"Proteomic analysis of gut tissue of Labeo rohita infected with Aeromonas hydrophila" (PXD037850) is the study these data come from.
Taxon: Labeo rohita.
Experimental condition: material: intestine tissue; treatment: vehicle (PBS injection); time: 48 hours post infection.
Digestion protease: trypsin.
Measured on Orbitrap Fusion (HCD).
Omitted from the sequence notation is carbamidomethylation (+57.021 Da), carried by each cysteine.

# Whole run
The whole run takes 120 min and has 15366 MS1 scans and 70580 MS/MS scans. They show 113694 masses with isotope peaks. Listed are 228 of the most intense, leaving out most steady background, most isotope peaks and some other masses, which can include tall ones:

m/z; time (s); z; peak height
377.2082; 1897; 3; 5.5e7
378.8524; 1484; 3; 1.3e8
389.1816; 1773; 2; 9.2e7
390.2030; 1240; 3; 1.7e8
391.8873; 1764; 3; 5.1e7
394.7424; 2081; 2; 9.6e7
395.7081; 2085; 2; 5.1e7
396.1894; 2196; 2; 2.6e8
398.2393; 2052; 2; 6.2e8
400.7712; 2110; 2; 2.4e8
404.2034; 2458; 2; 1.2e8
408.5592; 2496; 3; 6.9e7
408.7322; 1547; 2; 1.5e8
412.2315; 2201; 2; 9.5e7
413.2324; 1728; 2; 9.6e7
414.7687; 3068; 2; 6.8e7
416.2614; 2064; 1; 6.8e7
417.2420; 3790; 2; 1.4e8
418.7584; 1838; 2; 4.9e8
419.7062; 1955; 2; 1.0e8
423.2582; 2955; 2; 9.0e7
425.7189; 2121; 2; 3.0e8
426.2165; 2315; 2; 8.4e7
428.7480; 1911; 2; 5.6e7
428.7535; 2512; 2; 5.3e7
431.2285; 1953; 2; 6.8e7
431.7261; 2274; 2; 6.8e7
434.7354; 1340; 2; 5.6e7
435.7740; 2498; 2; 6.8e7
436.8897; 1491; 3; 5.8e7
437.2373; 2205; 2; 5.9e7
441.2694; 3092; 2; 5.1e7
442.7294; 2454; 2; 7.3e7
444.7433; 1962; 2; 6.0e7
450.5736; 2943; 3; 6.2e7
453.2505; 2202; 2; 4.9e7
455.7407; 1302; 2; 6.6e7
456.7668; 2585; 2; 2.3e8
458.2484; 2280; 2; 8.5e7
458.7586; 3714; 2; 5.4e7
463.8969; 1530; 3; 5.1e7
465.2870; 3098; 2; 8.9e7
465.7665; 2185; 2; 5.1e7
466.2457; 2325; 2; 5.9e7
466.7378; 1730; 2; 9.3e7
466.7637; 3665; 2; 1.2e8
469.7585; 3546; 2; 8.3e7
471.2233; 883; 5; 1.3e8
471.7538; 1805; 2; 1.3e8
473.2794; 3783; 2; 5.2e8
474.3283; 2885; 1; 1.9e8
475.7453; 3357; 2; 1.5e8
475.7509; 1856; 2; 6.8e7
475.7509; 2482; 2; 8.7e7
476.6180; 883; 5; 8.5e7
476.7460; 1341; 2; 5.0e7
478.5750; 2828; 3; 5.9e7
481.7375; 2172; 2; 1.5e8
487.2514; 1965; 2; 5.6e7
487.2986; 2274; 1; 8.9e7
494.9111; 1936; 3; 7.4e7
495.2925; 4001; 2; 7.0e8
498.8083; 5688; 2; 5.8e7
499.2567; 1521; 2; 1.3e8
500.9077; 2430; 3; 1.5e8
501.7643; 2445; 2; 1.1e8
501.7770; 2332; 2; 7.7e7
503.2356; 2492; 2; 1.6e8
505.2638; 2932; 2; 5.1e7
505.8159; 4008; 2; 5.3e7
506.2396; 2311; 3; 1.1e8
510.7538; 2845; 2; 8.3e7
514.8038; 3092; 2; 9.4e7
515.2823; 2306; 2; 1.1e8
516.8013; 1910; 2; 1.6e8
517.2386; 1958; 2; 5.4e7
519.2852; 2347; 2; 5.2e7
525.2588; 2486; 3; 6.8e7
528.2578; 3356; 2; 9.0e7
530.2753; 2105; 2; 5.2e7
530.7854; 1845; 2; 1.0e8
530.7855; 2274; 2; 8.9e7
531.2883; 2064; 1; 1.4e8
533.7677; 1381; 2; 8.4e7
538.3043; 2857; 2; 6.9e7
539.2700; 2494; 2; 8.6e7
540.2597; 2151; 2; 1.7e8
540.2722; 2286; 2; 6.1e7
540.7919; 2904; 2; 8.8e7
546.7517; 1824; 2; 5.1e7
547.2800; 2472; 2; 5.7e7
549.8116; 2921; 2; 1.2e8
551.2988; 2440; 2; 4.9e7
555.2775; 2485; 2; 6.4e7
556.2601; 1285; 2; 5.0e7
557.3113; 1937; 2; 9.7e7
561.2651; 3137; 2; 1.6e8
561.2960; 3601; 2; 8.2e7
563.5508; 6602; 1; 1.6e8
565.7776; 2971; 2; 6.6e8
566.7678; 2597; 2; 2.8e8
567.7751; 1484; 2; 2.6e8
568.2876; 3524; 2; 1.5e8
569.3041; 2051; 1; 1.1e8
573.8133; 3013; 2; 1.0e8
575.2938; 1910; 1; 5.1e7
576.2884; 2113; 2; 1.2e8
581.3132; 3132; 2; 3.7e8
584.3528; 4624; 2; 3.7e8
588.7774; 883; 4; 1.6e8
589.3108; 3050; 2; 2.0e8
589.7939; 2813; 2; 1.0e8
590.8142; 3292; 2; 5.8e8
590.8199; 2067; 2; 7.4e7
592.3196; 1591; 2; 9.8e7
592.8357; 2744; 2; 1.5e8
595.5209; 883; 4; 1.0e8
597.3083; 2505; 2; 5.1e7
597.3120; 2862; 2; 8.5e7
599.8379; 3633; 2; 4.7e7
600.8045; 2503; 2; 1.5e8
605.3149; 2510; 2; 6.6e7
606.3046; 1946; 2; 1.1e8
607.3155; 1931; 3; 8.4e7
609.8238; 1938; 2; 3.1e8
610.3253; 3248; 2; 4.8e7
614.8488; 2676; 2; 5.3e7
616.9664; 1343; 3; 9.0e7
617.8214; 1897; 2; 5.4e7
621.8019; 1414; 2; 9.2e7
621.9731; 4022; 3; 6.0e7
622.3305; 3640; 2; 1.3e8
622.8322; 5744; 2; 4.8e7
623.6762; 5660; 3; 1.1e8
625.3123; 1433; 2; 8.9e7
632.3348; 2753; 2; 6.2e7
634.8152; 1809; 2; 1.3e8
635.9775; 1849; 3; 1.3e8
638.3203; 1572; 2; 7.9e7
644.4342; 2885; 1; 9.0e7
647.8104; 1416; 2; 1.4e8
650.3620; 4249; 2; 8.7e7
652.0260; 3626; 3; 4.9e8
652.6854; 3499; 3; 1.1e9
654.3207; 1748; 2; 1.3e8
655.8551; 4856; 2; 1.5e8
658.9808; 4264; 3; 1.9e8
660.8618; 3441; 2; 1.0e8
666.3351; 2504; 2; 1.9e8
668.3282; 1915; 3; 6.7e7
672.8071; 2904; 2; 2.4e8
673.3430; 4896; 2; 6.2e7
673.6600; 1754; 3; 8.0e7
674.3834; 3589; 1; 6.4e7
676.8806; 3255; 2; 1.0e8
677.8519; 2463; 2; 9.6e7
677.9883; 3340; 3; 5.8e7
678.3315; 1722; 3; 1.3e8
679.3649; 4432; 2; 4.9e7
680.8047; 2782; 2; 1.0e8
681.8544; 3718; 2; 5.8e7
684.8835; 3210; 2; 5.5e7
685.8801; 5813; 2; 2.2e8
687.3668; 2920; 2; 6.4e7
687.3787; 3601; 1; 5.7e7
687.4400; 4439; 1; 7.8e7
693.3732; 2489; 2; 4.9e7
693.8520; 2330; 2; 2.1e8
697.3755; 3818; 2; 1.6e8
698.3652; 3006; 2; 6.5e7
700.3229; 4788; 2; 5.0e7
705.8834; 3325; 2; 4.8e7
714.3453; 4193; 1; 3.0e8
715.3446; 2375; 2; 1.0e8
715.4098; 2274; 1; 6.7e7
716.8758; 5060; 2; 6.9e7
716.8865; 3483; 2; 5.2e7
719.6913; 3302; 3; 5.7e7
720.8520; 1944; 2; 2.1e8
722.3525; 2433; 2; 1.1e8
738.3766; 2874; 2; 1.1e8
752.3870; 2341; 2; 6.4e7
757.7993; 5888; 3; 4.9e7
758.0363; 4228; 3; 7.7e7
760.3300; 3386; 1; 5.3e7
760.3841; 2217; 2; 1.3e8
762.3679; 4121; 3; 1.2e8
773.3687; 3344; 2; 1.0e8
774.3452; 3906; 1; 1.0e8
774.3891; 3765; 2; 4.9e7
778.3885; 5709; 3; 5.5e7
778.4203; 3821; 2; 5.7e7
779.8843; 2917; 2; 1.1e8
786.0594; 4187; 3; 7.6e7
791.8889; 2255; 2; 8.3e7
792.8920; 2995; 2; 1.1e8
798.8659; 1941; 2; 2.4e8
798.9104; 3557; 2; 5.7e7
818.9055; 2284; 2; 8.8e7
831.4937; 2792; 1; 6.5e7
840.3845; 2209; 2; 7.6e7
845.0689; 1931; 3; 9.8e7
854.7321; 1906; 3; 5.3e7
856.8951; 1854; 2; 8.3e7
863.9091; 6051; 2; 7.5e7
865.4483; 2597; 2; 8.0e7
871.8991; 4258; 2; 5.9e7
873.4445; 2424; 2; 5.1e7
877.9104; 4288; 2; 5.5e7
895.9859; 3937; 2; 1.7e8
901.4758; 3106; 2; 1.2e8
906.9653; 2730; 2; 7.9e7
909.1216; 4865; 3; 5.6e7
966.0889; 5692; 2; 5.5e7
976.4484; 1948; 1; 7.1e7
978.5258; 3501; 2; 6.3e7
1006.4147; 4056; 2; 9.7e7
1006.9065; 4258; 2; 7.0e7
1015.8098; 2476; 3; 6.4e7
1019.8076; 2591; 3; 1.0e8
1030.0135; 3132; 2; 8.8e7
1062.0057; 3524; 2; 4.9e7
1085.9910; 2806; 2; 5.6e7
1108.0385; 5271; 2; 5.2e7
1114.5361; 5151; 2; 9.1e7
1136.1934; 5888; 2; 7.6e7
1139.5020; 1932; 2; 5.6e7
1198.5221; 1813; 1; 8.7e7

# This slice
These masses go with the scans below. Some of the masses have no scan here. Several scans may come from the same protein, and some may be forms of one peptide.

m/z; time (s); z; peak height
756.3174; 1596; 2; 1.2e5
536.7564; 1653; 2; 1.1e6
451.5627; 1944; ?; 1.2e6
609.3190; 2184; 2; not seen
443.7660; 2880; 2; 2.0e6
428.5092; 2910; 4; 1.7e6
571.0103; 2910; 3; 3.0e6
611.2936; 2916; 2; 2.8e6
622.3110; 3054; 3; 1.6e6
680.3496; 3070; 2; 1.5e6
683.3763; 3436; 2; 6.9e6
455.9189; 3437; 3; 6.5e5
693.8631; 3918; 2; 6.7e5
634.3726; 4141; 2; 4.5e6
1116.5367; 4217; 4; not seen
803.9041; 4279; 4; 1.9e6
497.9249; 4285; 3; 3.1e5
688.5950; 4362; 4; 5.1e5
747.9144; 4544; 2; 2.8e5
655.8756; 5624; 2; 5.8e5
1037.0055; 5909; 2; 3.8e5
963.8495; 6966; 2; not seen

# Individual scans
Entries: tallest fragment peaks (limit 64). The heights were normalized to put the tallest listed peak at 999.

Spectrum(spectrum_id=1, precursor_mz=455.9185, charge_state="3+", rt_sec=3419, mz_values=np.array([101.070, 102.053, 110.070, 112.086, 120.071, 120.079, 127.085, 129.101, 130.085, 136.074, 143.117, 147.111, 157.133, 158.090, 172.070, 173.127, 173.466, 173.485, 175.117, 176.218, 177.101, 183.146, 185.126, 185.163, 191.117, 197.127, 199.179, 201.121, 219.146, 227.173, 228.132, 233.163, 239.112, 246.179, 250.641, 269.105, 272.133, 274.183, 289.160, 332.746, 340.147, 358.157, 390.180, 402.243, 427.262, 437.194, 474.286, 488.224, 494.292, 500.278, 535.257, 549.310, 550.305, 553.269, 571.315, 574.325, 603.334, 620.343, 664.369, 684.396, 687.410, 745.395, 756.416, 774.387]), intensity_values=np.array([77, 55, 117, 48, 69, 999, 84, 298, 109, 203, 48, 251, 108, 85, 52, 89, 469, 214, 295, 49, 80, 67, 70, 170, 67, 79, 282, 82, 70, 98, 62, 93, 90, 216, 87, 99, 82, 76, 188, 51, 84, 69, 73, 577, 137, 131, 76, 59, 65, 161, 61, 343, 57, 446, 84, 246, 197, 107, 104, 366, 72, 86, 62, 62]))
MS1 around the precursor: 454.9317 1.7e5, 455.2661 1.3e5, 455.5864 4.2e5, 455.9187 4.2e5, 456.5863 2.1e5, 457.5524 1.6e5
Assignments: y1 147.11, y2 246.18, y4 474.29, y5 603.33, b2 239.11, b5 553.27, y1-H2O 129.10, y1-NH3 130.09, b5-H2O 535.26, b7-H2O 745.40, E immonium 102.05, H immonium 110.07
Possible sequences:
#1 THSLNPLELDVK | 95%
From: Acid ceramidase (ROHU_017584, A0A498NFT1)

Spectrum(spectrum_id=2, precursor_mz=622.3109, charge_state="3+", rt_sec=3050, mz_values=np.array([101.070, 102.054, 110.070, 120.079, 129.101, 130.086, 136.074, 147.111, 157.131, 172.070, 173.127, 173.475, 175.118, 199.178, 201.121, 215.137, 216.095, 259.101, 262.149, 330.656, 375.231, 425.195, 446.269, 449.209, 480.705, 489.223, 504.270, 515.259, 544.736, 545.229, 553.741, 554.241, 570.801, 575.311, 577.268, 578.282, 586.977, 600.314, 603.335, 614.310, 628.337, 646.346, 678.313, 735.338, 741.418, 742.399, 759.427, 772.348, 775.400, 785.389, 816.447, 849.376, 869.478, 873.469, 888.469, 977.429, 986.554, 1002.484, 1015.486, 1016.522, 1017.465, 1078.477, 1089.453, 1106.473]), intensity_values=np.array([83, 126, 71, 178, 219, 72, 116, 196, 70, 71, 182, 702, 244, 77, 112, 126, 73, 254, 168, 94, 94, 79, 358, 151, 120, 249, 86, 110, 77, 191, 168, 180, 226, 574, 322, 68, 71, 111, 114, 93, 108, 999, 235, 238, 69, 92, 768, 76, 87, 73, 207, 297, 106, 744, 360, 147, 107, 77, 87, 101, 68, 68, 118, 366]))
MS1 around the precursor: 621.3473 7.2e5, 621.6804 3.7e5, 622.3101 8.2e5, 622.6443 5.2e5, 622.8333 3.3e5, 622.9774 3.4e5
Assignments: y1 175.12, y2 262.15, y3 375.23, y4 446.27, y5 575.31, y6 646.35, y7 759.43, y8 888.47, y9 1016.52, b3 449.21, b4 577.27, b5 678.31, b6 735.34, b7 849.38, b7++ 425.20, b8 977.43, b8++ 489.22, b9 1106.47, b9++ 553.74, y6-H2O 628.34, y7-H2O 741.42, y7-NH3 742.40, b5-H2O++ 330.66, b8-NH3++ 480.71, b9-NH3 1089.45, b9-H2O++ 544.74, b9-NH3++ 545.23, a9 1078.48, int(GN) 172.07, int(LS-CO) 173.13, int(LS) 201.12, Q immonium 101.07, E immonium 102.05, Y immonium 136.07, b9++ iso1 554.24
Possible sequences:
#1 RYEQTGNQELAEALSR | 99%
From: Pleckstrin homology domain-containing family M member 2 (ROHU_020332, A0A498MXX3)
Likely also present: SGNLGGGVVSIER/2 at m/z 622.83, with b3 259.10, y4 504.27, y8 816.45, y9 873.47, y10 986.55

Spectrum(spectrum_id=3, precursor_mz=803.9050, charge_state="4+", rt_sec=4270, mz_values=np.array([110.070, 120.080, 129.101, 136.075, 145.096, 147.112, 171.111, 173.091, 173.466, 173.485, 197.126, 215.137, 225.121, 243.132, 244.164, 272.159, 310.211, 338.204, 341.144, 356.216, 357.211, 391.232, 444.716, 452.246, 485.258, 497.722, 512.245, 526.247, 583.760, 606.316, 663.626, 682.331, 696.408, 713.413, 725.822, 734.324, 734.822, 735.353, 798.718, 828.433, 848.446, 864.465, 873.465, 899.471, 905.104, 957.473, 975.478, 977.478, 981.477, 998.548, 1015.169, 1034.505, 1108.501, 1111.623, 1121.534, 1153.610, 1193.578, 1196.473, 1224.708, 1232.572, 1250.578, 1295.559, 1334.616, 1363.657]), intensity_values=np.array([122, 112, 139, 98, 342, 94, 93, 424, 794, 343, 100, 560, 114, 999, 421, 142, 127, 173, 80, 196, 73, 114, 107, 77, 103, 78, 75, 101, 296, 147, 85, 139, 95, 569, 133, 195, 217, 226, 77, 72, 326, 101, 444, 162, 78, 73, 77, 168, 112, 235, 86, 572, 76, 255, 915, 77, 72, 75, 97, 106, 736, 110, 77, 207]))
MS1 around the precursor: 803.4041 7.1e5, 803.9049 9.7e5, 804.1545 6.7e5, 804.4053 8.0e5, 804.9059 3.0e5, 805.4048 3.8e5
Assignments: y1 147.11, y4++ 244.16, y6 713.41, y6++ 357.21, y7 828.43, y8 899.47, y9 998.55, y10 1111.62, y11 1224.71, y16++ 873.47, y24+++ 905.10, b2 173.09, b3 272.16, b8++ 444.72, b9++ 526.25, b10++ 583.76, b13++ 734.32, b18+++ 663.63, b23++ 1250.58, y1-H2O 129.10, y16-H2O++ 864.47, a2 145.10, int(AV) 171.11, int(TL-H2O) 197.13, int(TL) 215.14, int(PEN) 341.14, H immonium 110.07, Y immonium 136.08, b13++ iso1 734.82
Possible sequences:
#1 TAVIDHHNYDVSDPGEHTLIVADPENLLK | 99%
From: Pleckstrin homology domain-containing family M member 2 (ROHU_020332, A0A498MXX3)
Likely also present: ELIESGELENTFPK/2 at m/z 803.40, with b2 243.13, b3 356.22, y3 391.23, b4 485.26, y5 606.32, y7 848.45, y8 977.48, y9 1034.51, y10 1121.53, y12 1363.66

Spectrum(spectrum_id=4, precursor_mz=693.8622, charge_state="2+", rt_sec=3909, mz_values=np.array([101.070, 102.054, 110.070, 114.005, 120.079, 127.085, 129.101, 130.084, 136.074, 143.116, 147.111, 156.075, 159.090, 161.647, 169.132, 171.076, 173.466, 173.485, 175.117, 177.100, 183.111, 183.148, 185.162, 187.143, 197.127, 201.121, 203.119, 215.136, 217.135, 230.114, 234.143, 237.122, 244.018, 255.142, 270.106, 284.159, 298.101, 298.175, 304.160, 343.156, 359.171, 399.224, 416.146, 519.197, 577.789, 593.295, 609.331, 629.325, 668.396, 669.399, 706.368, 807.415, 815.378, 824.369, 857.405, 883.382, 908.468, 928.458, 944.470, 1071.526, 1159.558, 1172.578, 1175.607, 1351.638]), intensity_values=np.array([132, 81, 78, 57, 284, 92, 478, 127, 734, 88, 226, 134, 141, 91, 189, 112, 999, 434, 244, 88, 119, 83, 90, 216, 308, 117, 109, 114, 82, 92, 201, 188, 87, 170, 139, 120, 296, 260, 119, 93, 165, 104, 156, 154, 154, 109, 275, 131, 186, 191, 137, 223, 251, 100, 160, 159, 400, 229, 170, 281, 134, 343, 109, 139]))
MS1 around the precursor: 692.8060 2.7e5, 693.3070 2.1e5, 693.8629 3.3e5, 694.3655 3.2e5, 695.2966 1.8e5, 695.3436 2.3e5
Assignments: y1 147.11, y2 234.14, y5 593.30, y6 706.37, y7 807.42, y8 908.47, y9 1071.53, y10 1172.58, b2 215.14, y1-H2O 129.10, y1-NH3 130.08, y10-H2O++ 577.79, b2-H2O 197.13, b3-H2O 298.18, a2 187.14, E immonium 102.05, Y immonium 136.07
Possible sequences:
#1 LTTYTTLMEVSK | 99%
From: Acid ceramidase (ROHU_017584, A0A498NFT1)

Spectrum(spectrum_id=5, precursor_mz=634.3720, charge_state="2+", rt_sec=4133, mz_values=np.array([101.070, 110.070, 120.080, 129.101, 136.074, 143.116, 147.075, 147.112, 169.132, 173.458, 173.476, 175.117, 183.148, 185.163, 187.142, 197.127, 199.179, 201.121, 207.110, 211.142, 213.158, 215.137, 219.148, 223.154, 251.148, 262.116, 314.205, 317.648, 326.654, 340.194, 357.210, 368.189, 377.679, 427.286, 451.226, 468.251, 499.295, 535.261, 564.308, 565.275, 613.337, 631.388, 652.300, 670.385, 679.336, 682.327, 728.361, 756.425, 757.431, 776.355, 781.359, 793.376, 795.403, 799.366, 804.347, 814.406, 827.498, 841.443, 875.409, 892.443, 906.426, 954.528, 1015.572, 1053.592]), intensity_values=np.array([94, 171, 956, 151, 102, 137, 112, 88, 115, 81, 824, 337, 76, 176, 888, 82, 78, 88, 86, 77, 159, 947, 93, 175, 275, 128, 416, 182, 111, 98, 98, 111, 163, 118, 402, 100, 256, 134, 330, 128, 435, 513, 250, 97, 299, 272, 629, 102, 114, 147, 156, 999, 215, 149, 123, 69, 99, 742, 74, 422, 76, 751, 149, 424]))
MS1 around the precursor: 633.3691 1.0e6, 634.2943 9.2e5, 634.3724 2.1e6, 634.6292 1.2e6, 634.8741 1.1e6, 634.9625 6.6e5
Assignments: y1 175.12, y4 499.30, y5 613.34, y6 728.36, y7 841.44, y8 954.53, y9 1053.59, b2 215.14, b3 314.21, b4 427.29, b2-H2O 197.13, a2 187.14
Possible sequences:
#1 TLVLLDNPNIR | 99%
From: Pleckstrin homology domain-containing family M member 2 (ROHU_020332, A0A498MXX3)

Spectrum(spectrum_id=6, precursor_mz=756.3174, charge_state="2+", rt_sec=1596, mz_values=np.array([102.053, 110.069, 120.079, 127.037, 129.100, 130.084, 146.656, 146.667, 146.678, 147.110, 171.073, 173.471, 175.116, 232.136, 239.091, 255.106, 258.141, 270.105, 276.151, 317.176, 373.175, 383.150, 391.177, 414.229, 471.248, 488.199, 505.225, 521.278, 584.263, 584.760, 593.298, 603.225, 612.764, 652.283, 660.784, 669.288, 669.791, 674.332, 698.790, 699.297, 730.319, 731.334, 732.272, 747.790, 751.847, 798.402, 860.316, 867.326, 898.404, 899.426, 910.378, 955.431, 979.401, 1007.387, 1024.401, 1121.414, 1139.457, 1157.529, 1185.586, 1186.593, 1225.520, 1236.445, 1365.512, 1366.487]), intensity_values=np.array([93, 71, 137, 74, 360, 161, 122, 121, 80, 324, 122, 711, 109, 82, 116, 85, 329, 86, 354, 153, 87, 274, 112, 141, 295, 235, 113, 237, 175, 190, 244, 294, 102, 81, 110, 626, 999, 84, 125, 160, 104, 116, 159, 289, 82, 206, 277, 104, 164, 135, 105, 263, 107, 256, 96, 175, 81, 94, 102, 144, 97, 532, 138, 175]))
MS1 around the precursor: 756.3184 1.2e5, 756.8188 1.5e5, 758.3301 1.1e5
Assignments: y1 147.11, y2 276.15, y3 391.18, y4 505.23, y5 652.28, y8 1024.40, y9 1139.46, y11++ 698.79, b5 603.23, b6 732.27, b7 860.32, b8 1007.39, b9 1121.41, b10 1236.45, b11 1365.51, y1-H2O 129.10, y1-NH3 130.08, y2-H2O 258.14, y3-H2O 373.18, y4-NH3 488.20, b2-NH3 255.11, a8 979.40, parent-NH3++ 747.79, E immonium 102.05, F immonium 120.08, y11++ iso1 699.30
Possible sequences:
#1 DRTDDEQFNDEK | 99%
From: Calcium-binding 39-like protein (ROHU_016428, A0A498NJV9)

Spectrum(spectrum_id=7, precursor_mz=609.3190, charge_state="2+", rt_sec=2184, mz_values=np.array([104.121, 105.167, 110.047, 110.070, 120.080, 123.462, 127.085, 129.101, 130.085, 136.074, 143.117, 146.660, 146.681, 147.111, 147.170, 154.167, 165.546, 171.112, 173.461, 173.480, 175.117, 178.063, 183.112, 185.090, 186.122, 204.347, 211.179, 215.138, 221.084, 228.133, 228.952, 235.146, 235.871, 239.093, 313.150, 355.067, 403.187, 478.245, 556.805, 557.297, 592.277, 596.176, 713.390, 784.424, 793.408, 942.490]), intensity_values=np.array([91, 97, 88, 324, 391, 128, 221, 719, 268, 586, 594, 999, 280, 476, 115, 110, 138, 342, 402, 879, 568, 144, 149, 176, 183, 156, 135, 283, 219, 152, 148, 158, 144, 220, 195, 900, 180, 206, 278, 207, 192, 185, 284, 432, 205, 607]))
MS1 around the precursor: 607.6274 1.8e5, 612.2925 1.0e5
Assignments: no ion series assigned
Possible sequences: no peptide assigned

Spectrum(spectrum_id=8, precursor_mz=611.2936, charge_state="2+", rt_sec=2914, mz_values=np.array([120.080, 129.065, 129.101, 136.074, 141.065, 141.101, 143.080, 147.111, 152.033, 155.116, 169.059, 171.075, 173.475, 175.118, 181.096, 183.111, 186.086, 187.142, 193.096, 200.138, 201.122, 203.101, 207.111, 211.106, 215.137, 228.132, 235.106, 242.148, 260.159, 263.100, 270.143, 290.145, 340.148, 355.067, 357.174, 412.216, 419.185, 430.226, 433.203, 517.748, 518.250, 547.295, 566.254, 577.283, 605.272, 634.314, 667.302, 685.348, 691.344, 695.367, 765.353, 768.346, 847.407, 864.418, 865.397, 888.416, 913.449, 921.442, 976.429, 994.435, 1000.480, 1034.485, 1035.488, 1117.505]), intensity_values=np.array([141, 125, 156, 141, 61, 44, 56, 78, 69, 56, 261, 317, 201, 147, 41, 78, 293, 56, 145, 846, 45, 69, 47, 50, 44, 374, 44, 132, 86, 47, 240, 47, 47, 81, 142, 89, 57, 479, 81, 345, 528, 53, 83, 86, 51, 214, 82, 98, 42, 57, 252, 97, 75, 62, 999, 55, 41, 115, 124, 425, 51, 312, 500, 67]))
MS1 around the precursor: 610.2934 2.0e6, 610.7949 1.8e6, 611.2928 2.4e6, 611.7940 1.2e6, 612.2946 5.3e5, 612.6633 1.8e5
Assignments: y1 175.12, y2 290.15, y3 419.19, y4 566.25, y5 667.30, y6 768.35, y7 865.40, y7++ 433.20, y8 994.44, b2 228.13, b3 357.17, y8-H2O 976.43, b2-NH3 211.11, b3-NH3 340.15, a2 200.14, F immonium 120.08
Possible sequences:
#1 NIEPTTFEDR | 99%
From: Nuclear 1-like protein (ROHU_000954, A0A498P3J8)

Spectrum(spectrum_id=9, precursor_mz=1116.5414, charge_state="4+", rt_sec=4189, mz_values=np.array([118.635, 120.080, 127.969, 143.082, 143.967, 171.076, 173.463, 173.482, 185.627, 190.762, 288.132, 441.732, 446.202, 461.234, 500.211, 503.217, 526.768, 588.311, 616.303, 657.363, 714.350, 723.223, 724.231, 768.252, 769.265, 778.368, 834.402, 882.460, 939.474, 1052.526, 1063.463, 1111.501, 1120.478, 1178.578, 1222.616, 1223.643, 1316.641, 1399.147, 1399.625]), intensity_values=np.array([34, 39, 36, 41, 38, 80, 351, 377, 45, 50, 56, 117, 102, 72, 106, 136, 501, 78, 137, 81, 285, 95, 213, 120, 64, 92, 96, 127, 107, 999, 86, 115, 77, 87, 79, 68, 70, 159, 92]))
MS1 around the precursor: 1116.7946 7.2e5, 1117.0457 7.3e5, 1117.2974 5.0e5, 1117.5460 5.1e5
Assignments: no ion series assigned
Possible sequences: not identified

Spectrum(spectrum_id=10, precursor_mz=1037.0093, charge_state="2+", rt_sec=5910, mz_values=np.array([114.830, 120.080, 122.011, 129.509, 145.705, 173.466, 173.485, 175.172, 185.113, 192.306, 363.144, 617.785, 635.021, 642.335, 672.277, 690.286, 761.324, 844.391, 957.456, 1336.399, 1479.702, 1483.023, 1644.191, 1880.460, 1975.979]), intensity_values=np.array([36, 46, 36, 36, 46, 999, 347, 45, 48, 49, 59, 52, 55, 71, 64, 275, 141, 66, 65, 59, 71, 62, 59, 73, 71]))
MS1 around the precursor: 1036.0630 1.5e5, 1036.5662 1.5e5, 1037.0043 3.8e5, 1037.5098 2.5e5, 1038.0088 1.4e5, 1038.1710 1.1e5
Assignments: y3 363.14, y6 690.29, y7 761.32, b6 642.34, b8 957.46, y6-H2O 672.28
Possible sequences:
#1 LIDATQWELLEAPTEQTD | 90%
From: Flavin-containing monooxygenase (ROHU_016059, A0A498NLW9)

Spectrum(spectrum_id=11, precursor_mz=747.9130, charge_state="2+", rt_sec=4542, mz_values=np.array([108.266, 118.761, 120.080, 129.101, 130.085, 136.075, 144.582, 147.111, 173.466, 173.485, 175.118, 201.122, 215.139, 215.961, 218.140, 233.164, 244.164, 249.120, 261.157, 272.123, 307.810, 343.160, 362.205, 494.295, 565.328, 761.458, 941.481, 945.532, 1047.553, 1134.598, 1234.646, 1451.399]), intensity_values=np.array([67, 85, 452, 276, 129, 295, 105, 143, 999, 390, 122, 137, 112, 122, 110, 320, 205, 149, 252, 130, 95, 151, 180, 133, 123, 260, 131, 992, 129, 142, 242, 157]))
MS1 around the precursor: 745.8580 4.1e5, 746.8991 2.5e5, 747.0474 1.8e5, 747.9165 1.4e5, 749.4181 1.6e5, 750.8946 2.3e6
Assignments: y1 147.11, y4 494.30, y7 761.46, y9 945.53, y12 1234.65, b2 261.16, b3 362.21, y1-H2O 129.10, y1-NH3 130.09, a2 233.16, int(LS) 201.12, int(FT) 249.12, int(PSPAVL) 565.33, F immonium 120.08
Possible sequences:
#1 IFTSTPSPAVLSFK | 90%
From: F-BAR domain only protein 2 (ROHU_005282, A0A498NEP2)

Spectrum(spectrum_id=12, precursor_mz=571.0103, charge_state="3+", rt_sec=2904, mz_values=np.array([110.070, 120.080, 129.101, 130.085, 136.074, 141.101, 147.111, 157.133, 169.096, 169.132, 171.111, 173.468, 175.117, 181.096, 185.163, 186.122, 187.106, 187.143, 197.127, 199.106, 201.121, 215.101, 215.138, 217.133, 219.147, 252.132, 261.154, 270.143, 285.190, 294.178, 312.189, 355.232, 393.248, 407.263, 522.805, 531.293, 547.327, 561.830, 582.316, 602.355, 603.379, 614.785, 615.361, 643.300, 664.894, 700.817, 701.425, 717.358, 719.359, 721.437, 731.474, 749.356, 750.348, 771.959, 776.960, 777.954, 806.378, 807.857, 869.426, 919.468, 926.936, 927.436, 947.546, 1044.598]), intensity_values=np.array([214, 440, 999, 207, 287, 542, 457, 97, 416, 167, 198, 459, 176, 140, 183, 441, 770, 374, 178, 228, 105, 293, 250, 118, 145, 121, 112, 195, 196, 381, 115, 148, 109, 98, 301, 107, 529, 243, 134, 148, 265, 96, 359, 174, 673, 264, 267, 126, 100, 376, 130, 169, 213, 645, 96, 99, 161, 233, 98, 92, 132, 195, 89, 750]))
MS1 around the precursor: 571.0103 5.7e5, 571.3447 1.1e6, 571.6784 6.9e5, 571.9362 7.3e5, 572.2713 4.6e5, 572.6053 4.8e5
Assignments: y1 147.11, y2 294.18, y3 407.26, y5 603.38, y6 731.47, y8 947.55, y9 1044.60, y9++ 522.81, y11++ 615.36, y12++ 664.89, y13++ 721.44, y14++ 771.96, y15+++ 547.33, b2 169.10, b3 270.14, y1-H2O 129.10, y1-NH3 130.09, b3-H2O 252.13, a2 141.10, int(VGK) 285.19, int(PTI) 312.19, F immonium 120.08
Possible sequences:
#1 APTIVGKPTDKPVLFK | 99%
From: Pleckstrin homology domain-containing family M member 2 (ROHU_020332, A0A498MXX3)

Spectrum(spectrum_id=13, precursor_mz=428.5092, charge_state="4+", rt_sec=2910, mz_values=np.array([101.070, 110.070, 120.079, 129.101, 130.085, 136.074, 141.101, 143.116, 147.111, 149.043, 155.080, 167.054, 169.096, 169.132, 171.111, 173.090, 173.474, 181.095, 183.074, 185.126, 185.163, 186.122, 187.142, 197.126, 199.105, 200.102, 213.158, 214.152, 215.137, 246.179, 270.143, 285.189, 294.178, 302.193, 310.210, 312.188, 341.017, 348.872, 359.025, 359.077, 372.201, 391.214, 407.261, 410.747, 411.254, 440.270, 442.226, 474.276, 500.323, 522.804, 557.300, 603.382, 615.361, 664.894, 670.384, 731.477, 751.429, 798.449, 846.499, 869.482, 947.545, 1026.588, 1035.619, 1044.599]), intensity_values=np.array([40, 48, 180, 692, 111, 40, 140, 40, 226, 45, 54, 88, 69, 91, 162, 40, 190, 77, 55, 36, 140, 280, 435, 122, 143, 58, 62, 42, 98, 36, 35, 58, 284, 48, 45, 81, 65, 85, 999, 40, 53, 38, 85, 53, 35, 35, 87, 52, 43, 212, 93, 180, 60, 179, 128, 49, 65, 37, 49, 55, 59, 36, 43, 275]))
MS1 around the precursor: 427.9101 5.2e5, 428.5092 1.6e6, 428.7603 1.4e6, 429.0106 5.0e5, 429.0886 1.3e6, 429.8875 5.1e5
The same neutral mass as scan 12, at another charge and at about the same time. The peaks in common include that scan's y3, y5, y6, y8, y9, y9++, y11++ and y12++.
Assignments: y1 147.11, y2 294.18, y3 407.26, y5 603.38, y5++ 302.19, y6 731.48, y7 846.50, y8 947.55, y8++ 474.28, y9 1044.60, y9++ 522.80, y9+++ 348.87, y11++ 615.36, y12++ 664.89, y15++++ 410.75, b2 169.10, b3 270.14, y1-H2O 129.10, y1-NH3 130.09, y9-H2O 1026.59, a2 141.10, int(VGK) 285.19, int(PVL) 310.21, int(PTI) 312.19, int(PTIV) 411.25, int(KPTD) 442.23, F immonium 120.08
Possible sequences:
#1 APTIVGKPTDKPVLFK | 99%
From: Pleckstrin homology domain-containing family M member 2 (ROHU_020332, A0A498MXX3)

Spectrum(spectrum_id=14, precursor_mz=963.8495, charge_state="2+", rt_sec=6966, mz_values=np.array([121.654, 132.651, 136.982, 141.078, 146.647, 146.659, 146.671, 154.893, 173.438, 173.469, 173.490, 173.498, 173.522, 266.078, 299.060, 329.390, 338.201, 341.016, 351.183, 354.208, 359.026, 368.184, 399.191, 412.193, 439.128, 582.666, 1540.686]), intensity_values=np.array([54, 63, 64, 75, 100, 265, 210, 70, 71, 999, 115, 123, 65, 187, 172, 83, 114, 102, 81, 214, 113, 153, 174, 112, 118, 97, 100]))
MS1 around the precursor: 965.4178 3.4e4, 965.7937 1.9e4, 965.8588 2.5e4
Assignments: no ion series assigned
Possible sequences: no confident match

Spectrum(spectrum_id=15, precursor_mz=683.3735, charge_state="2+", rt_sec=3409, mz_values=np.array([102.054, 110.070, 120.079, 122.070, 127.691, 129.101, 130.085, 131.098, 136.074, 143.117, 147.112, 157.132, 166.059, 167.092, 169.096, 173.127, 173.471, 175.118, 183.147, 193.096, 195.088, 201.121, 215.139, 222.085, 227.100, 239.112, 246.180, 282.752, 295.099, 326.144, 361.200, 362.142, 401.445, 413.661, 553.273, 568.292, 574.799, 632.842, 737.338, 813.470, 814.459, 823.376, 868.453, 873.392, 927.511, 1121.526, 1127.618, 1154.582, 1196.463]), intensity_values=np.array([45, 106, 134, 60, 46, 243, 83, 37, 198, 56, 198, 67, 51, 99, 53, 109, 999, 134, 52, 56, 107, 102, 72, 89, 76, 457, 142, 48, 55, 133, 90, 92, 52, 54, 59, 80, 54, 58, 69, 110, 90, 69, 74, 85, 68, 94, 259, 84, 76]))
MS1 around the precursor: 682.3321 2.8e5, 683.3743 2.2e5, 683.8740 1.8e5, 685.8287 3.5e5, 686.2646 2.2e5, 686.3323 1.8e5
The same neutral mass as scan 1, at another charge and at about the same time. The peaks in common include that scan's b2, b5, y1 and y2.
Assignments: y1 147.11, y2 246.18, y3 361.20, y7 813.47, y8 927.51, y10 1127.62, y11++ 632.84, b2 239.11, b3 326.14, b5 553.27, y1-H2O 129.10, y1-NH3 130.09, int(PLELD) 568.29, E immonium 102.05, H immonium 110.07
Possible sequences:
#1 THSLNPLELDVK | 99%
From: Acid ceramidase (ROHU_017584, A0A498NFT1)

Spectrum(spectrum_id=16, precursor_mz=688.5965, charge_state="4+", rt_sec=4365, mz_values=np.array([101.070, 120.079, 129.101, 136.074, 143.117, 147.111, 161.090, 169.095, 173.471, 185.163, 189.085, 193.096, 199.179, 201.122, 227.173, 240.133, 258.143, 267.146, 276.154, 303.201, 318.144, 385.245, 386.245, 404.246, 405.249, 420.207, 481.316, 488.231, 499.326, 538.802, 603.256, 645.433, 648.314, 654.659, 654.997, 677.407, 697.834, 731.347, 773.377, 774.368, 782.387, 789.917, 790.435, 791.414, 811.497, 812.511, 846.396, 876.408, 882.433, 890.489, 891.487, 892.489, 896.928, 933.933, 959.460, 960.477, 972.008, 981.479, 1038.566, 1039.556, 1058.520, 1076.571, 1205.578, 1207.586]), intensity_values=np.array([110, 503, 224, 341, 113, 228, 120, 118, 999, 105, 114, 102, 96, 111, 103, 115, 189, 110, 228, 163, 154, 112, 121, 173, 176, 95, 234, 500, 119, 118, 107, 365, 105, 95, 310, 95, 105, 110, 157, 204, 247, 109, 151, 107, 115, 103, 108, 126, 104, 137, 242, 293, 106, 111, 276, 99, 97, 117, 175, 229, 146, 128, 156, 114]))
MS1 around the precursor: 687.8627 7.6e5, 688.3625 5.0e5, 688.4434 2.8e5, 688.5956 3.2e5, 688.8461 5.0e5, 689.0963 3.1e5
Assignments: y1 147.11, y2 276.15, y4 488.23, y5 603.26, y6 731.35, y8 959.46, y9 1058.52, y10 1205.58, y14++ 782.39, y15++ 846.40, y16++ 896.93, y1-H2O 129.10, y2-H2O 258.14, b2-NH3 240.13, b2-H2O++ 120.08, b6-H2O 773.38, b6-NH3 774.37, a1 101.07, Y immonium 136.07
Possible sequences:
#1 QKEEYLPATQGLGMFVEVKDPDEK | 90%
From: Transmembrane emp24 domain-containing 9-like protein (ROHU_014462, A0A498NTD8)

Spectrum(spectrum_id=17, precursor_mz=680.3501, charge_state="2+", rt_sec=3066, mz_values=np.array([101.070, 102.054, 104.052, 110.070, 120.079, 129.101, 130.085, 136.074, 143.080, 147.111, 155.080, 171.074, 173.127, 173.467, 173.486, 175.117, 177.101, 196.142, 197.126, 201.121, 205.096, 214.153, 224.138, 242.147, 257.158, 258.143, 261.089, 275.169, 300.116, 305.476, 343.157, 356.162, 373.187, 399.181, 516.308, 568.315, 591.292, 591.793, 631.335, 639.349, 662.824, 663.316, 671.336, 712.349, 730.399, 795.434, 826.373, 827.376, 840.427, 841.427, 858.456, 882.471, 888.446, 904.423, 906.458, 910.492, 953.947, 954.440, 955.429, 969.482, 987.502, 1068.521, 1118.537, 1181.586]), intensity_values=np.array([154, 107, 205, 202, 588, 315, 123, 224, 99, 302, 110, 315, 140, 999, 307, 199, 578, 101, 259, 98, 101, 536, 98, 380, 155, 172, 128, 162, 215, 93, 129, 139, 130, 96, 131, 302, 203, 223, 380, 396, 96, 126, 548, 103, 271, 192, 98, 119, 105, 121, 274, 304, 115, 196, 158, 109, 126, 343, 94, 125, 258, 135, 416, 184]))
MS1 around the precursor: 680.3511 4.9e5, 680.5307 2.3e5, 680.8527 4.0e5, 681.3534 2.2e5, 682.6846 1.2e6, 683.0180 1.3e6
Assignments: y1 147.11, y2 275.17, y4 516.31, y5 631.34, y6 730.40, y7 858.46, y8 987.50, y9 1118.54, b2 242.15, b3 373.19, y1-H2O 129.10, y1-NH3 130.09, y2-H2O 257.16, y2-NH3 258.14, y7-NH3 841.43, y8-H2O 969.48, b2-H2O 224.14, b3-NH3 356.16, b7-H2O 826.37, a1 101.07, a2 214.15, parent-H2O++ 671.34, int(ME) 261.09, int(QVD) 343.16, E immonium 102.05, M immonium 104.05
Possible sequences:
#1 QLMEQVDQIQK | 99%
From: Transmembrane emp24 domain-containing 9-like protein (ROHU_014462, A0A498NTD8)

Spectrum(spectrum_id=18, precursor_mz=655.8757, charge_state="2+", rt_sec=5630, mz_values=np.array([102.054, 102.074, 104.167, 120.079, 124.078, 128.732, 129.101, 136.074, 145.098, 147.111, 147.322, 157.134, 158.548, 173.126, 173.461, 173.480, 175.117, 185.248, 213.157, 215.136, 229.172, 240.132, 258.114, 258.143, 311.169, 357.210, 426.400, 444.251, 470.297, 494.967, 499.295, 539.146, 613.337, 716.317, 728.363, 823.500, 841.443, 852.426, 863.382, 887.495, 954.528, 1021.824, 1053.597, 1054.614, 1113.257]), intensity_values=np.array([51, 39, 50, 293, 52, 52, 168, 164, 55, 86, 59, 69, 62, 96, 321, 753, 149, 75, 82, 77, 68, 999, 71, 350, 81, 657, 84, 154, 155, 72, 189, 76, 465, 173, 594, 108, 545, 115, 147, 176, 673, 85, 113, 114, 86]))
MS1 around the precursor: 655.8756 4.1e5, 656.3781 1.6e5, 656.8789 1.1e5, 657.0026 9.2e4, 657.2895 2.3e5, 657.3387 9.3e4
Relative to scan 5, the neutral mass is about 43.01 Da heavier. The peaks in common include that scan's y1, y4, y5, y6, y7, y8 and y9. Moved by the same mass: that scan's b2 to 258.14, b3 to 357.21, b4 to 470.30.
Assignments: y1 175.12, y4 499.30, y5 613.34, y6 728.36, y7 841.44, y8 954.53, y9 1053.60, b2 258.14, b3 357.21, b4 470.30, b2-H2O 240.13, int(LV) 213.16
Possible sequences:
#1 [+43.0058]-TLVLLDNPNIR | 90%
From: Pleckstrin homology domain-containing family M member 2 (ROHU_020332, A0A498MXX3)

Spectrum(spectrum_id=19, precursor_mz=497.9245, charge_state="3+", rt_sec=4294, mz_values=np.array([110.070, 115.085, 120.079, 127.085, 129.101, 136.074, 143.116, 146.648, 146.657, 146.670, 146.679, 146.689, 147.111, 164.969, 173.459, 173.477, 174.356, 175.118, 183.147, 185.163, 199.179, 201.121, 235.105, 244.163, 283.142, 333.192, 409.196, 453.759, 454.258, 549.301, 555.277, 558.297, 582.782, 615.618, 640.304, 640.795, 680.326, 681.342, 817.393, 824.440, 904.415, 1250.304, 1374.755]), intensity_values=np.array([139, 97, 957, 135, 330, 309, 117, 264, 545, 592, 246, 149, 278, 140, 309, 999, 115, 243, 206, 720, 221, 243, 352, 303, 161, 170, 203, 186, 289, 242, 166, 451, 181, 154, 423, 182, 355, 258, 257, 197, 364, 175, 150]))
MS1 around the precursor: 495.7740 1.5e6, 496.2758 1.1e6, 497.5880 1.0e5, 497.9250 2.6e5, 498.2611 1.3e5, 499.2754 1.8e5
Assignments: y1 175.12, y5 680.33, y6 817.39, y6++ 409.20, y7 904.42, y9++ 582.78, y10++ 640.30, a2 185.16, H immonium 110.07, F immonium 120.08
Possible sequences:
#1 LVDFLSHFQTER | 90%
From: a variant or close relative of Calcium-binding 39-like protein (ROHU_016428, A0A498NJV9)

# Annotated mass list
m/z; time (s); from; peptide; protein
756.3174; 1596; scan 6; DRTDDEQFNDEK; Calcium-binding 39-like protein (A0A498NJV9)
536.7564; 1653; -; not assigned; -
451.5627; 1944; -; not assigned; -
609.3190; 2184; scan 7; not assigned; -
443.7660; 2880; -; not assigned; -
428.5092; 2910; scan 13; APTIVGKPTDKPVLFK; Pleckstrin homology domain-containing family M member 2 (A0A498MXX3)
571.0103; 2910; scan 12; APTIVGKPTDKPVLFK; Pleckstrin homology domain-containing family M member 2 (A0A498MXX3)
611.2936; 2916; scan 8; NIEPTTFEDR; Nuclear 1-like protein (A0A498P3J8)
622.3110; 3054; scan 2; RYEQTGNQELAEALSR; Pleckstrin homology domain-containing family M member 2 (A0A498MXX3)
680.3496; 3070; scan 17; QLMEQVDQIQK; Transmembrane emp24 domain-containing 9-like protein (A0A498NTD8)
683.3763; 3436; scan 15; THSLNPLELDVK; Acid ceramidase (A0A498NFT1)
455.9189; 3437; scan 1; THSLNPLELDVK; Acid ceramidase (A0A498NFT1)
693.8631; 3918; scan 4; LTTYTTLMEVSK; Acid ceramidase (A0A498NFT1)
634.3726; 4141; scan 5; TLVLLDNPNIR; Pleckstrin homology domain-containing family M member 2 (A0A498MXX3)
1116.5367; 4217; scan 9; not assigned; -
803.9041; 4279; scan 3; TAVIDHHNYDVSDPGEHTLIVADPENLLK; Pleckstrin homology domain-containing family M member 2 (A0A498MXX3)
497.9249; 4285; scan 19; LVDFLSHFQTER; a variant or close relative of Calcium-binding 39-like protein (A0A498NJV9)
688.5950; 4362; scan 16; QKEEYLPATQGLGMFVEVKDPDEK; Transmembrane emp24 domain-containing 9-like protein (A0A498NTD8)
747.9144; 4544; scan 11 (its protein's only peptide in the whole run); IFTSTPSPAVLSFK; F-BAR domain only protein 2 (A0A498NEP2) (rests on one peptide)
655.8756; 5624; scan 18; [+43.0058]-TLVLLDNPNIR; Pleckstrin homology domain-containing family M member 2 (A0A498MXX3)
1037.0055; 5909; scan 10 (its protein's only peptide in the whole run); LIDATQWELLEAPTEQTD; Flavin-containing monooxygenase (A0A498NLW9) (rests on one peptide)
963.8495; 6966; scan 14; not assigned; -

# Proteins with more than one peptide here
- Scans 1, 4 and 15: 2 peptides of Acid ceramidase (ROHU_017584, A0A498NFT1). These scans cover residues 285-296 and 353-364 of its 381 residues.
- Scans 2, 3, 5, 12, 13 and 18: 4 peptides of Pleckstrin homology domain-containing family M member 2 (ROHU_020332, A0A498MXX3). These scans cover residues 32-42, 139-183 and 267-282 of its 2205 residues.
- Scans 6 and 19: 2 peptides of Calcium-binding 39-like protein (ROHU_016428, A0A498NJV9) or of its close relatives.
- Scans 16 and 17: 2 peptides of Transmembrane emp24 domain-containing 9-like protein (ROHU_014462, A0A498NTD8). These scans cover residues 81-104 and 179-189 of its 244 residues.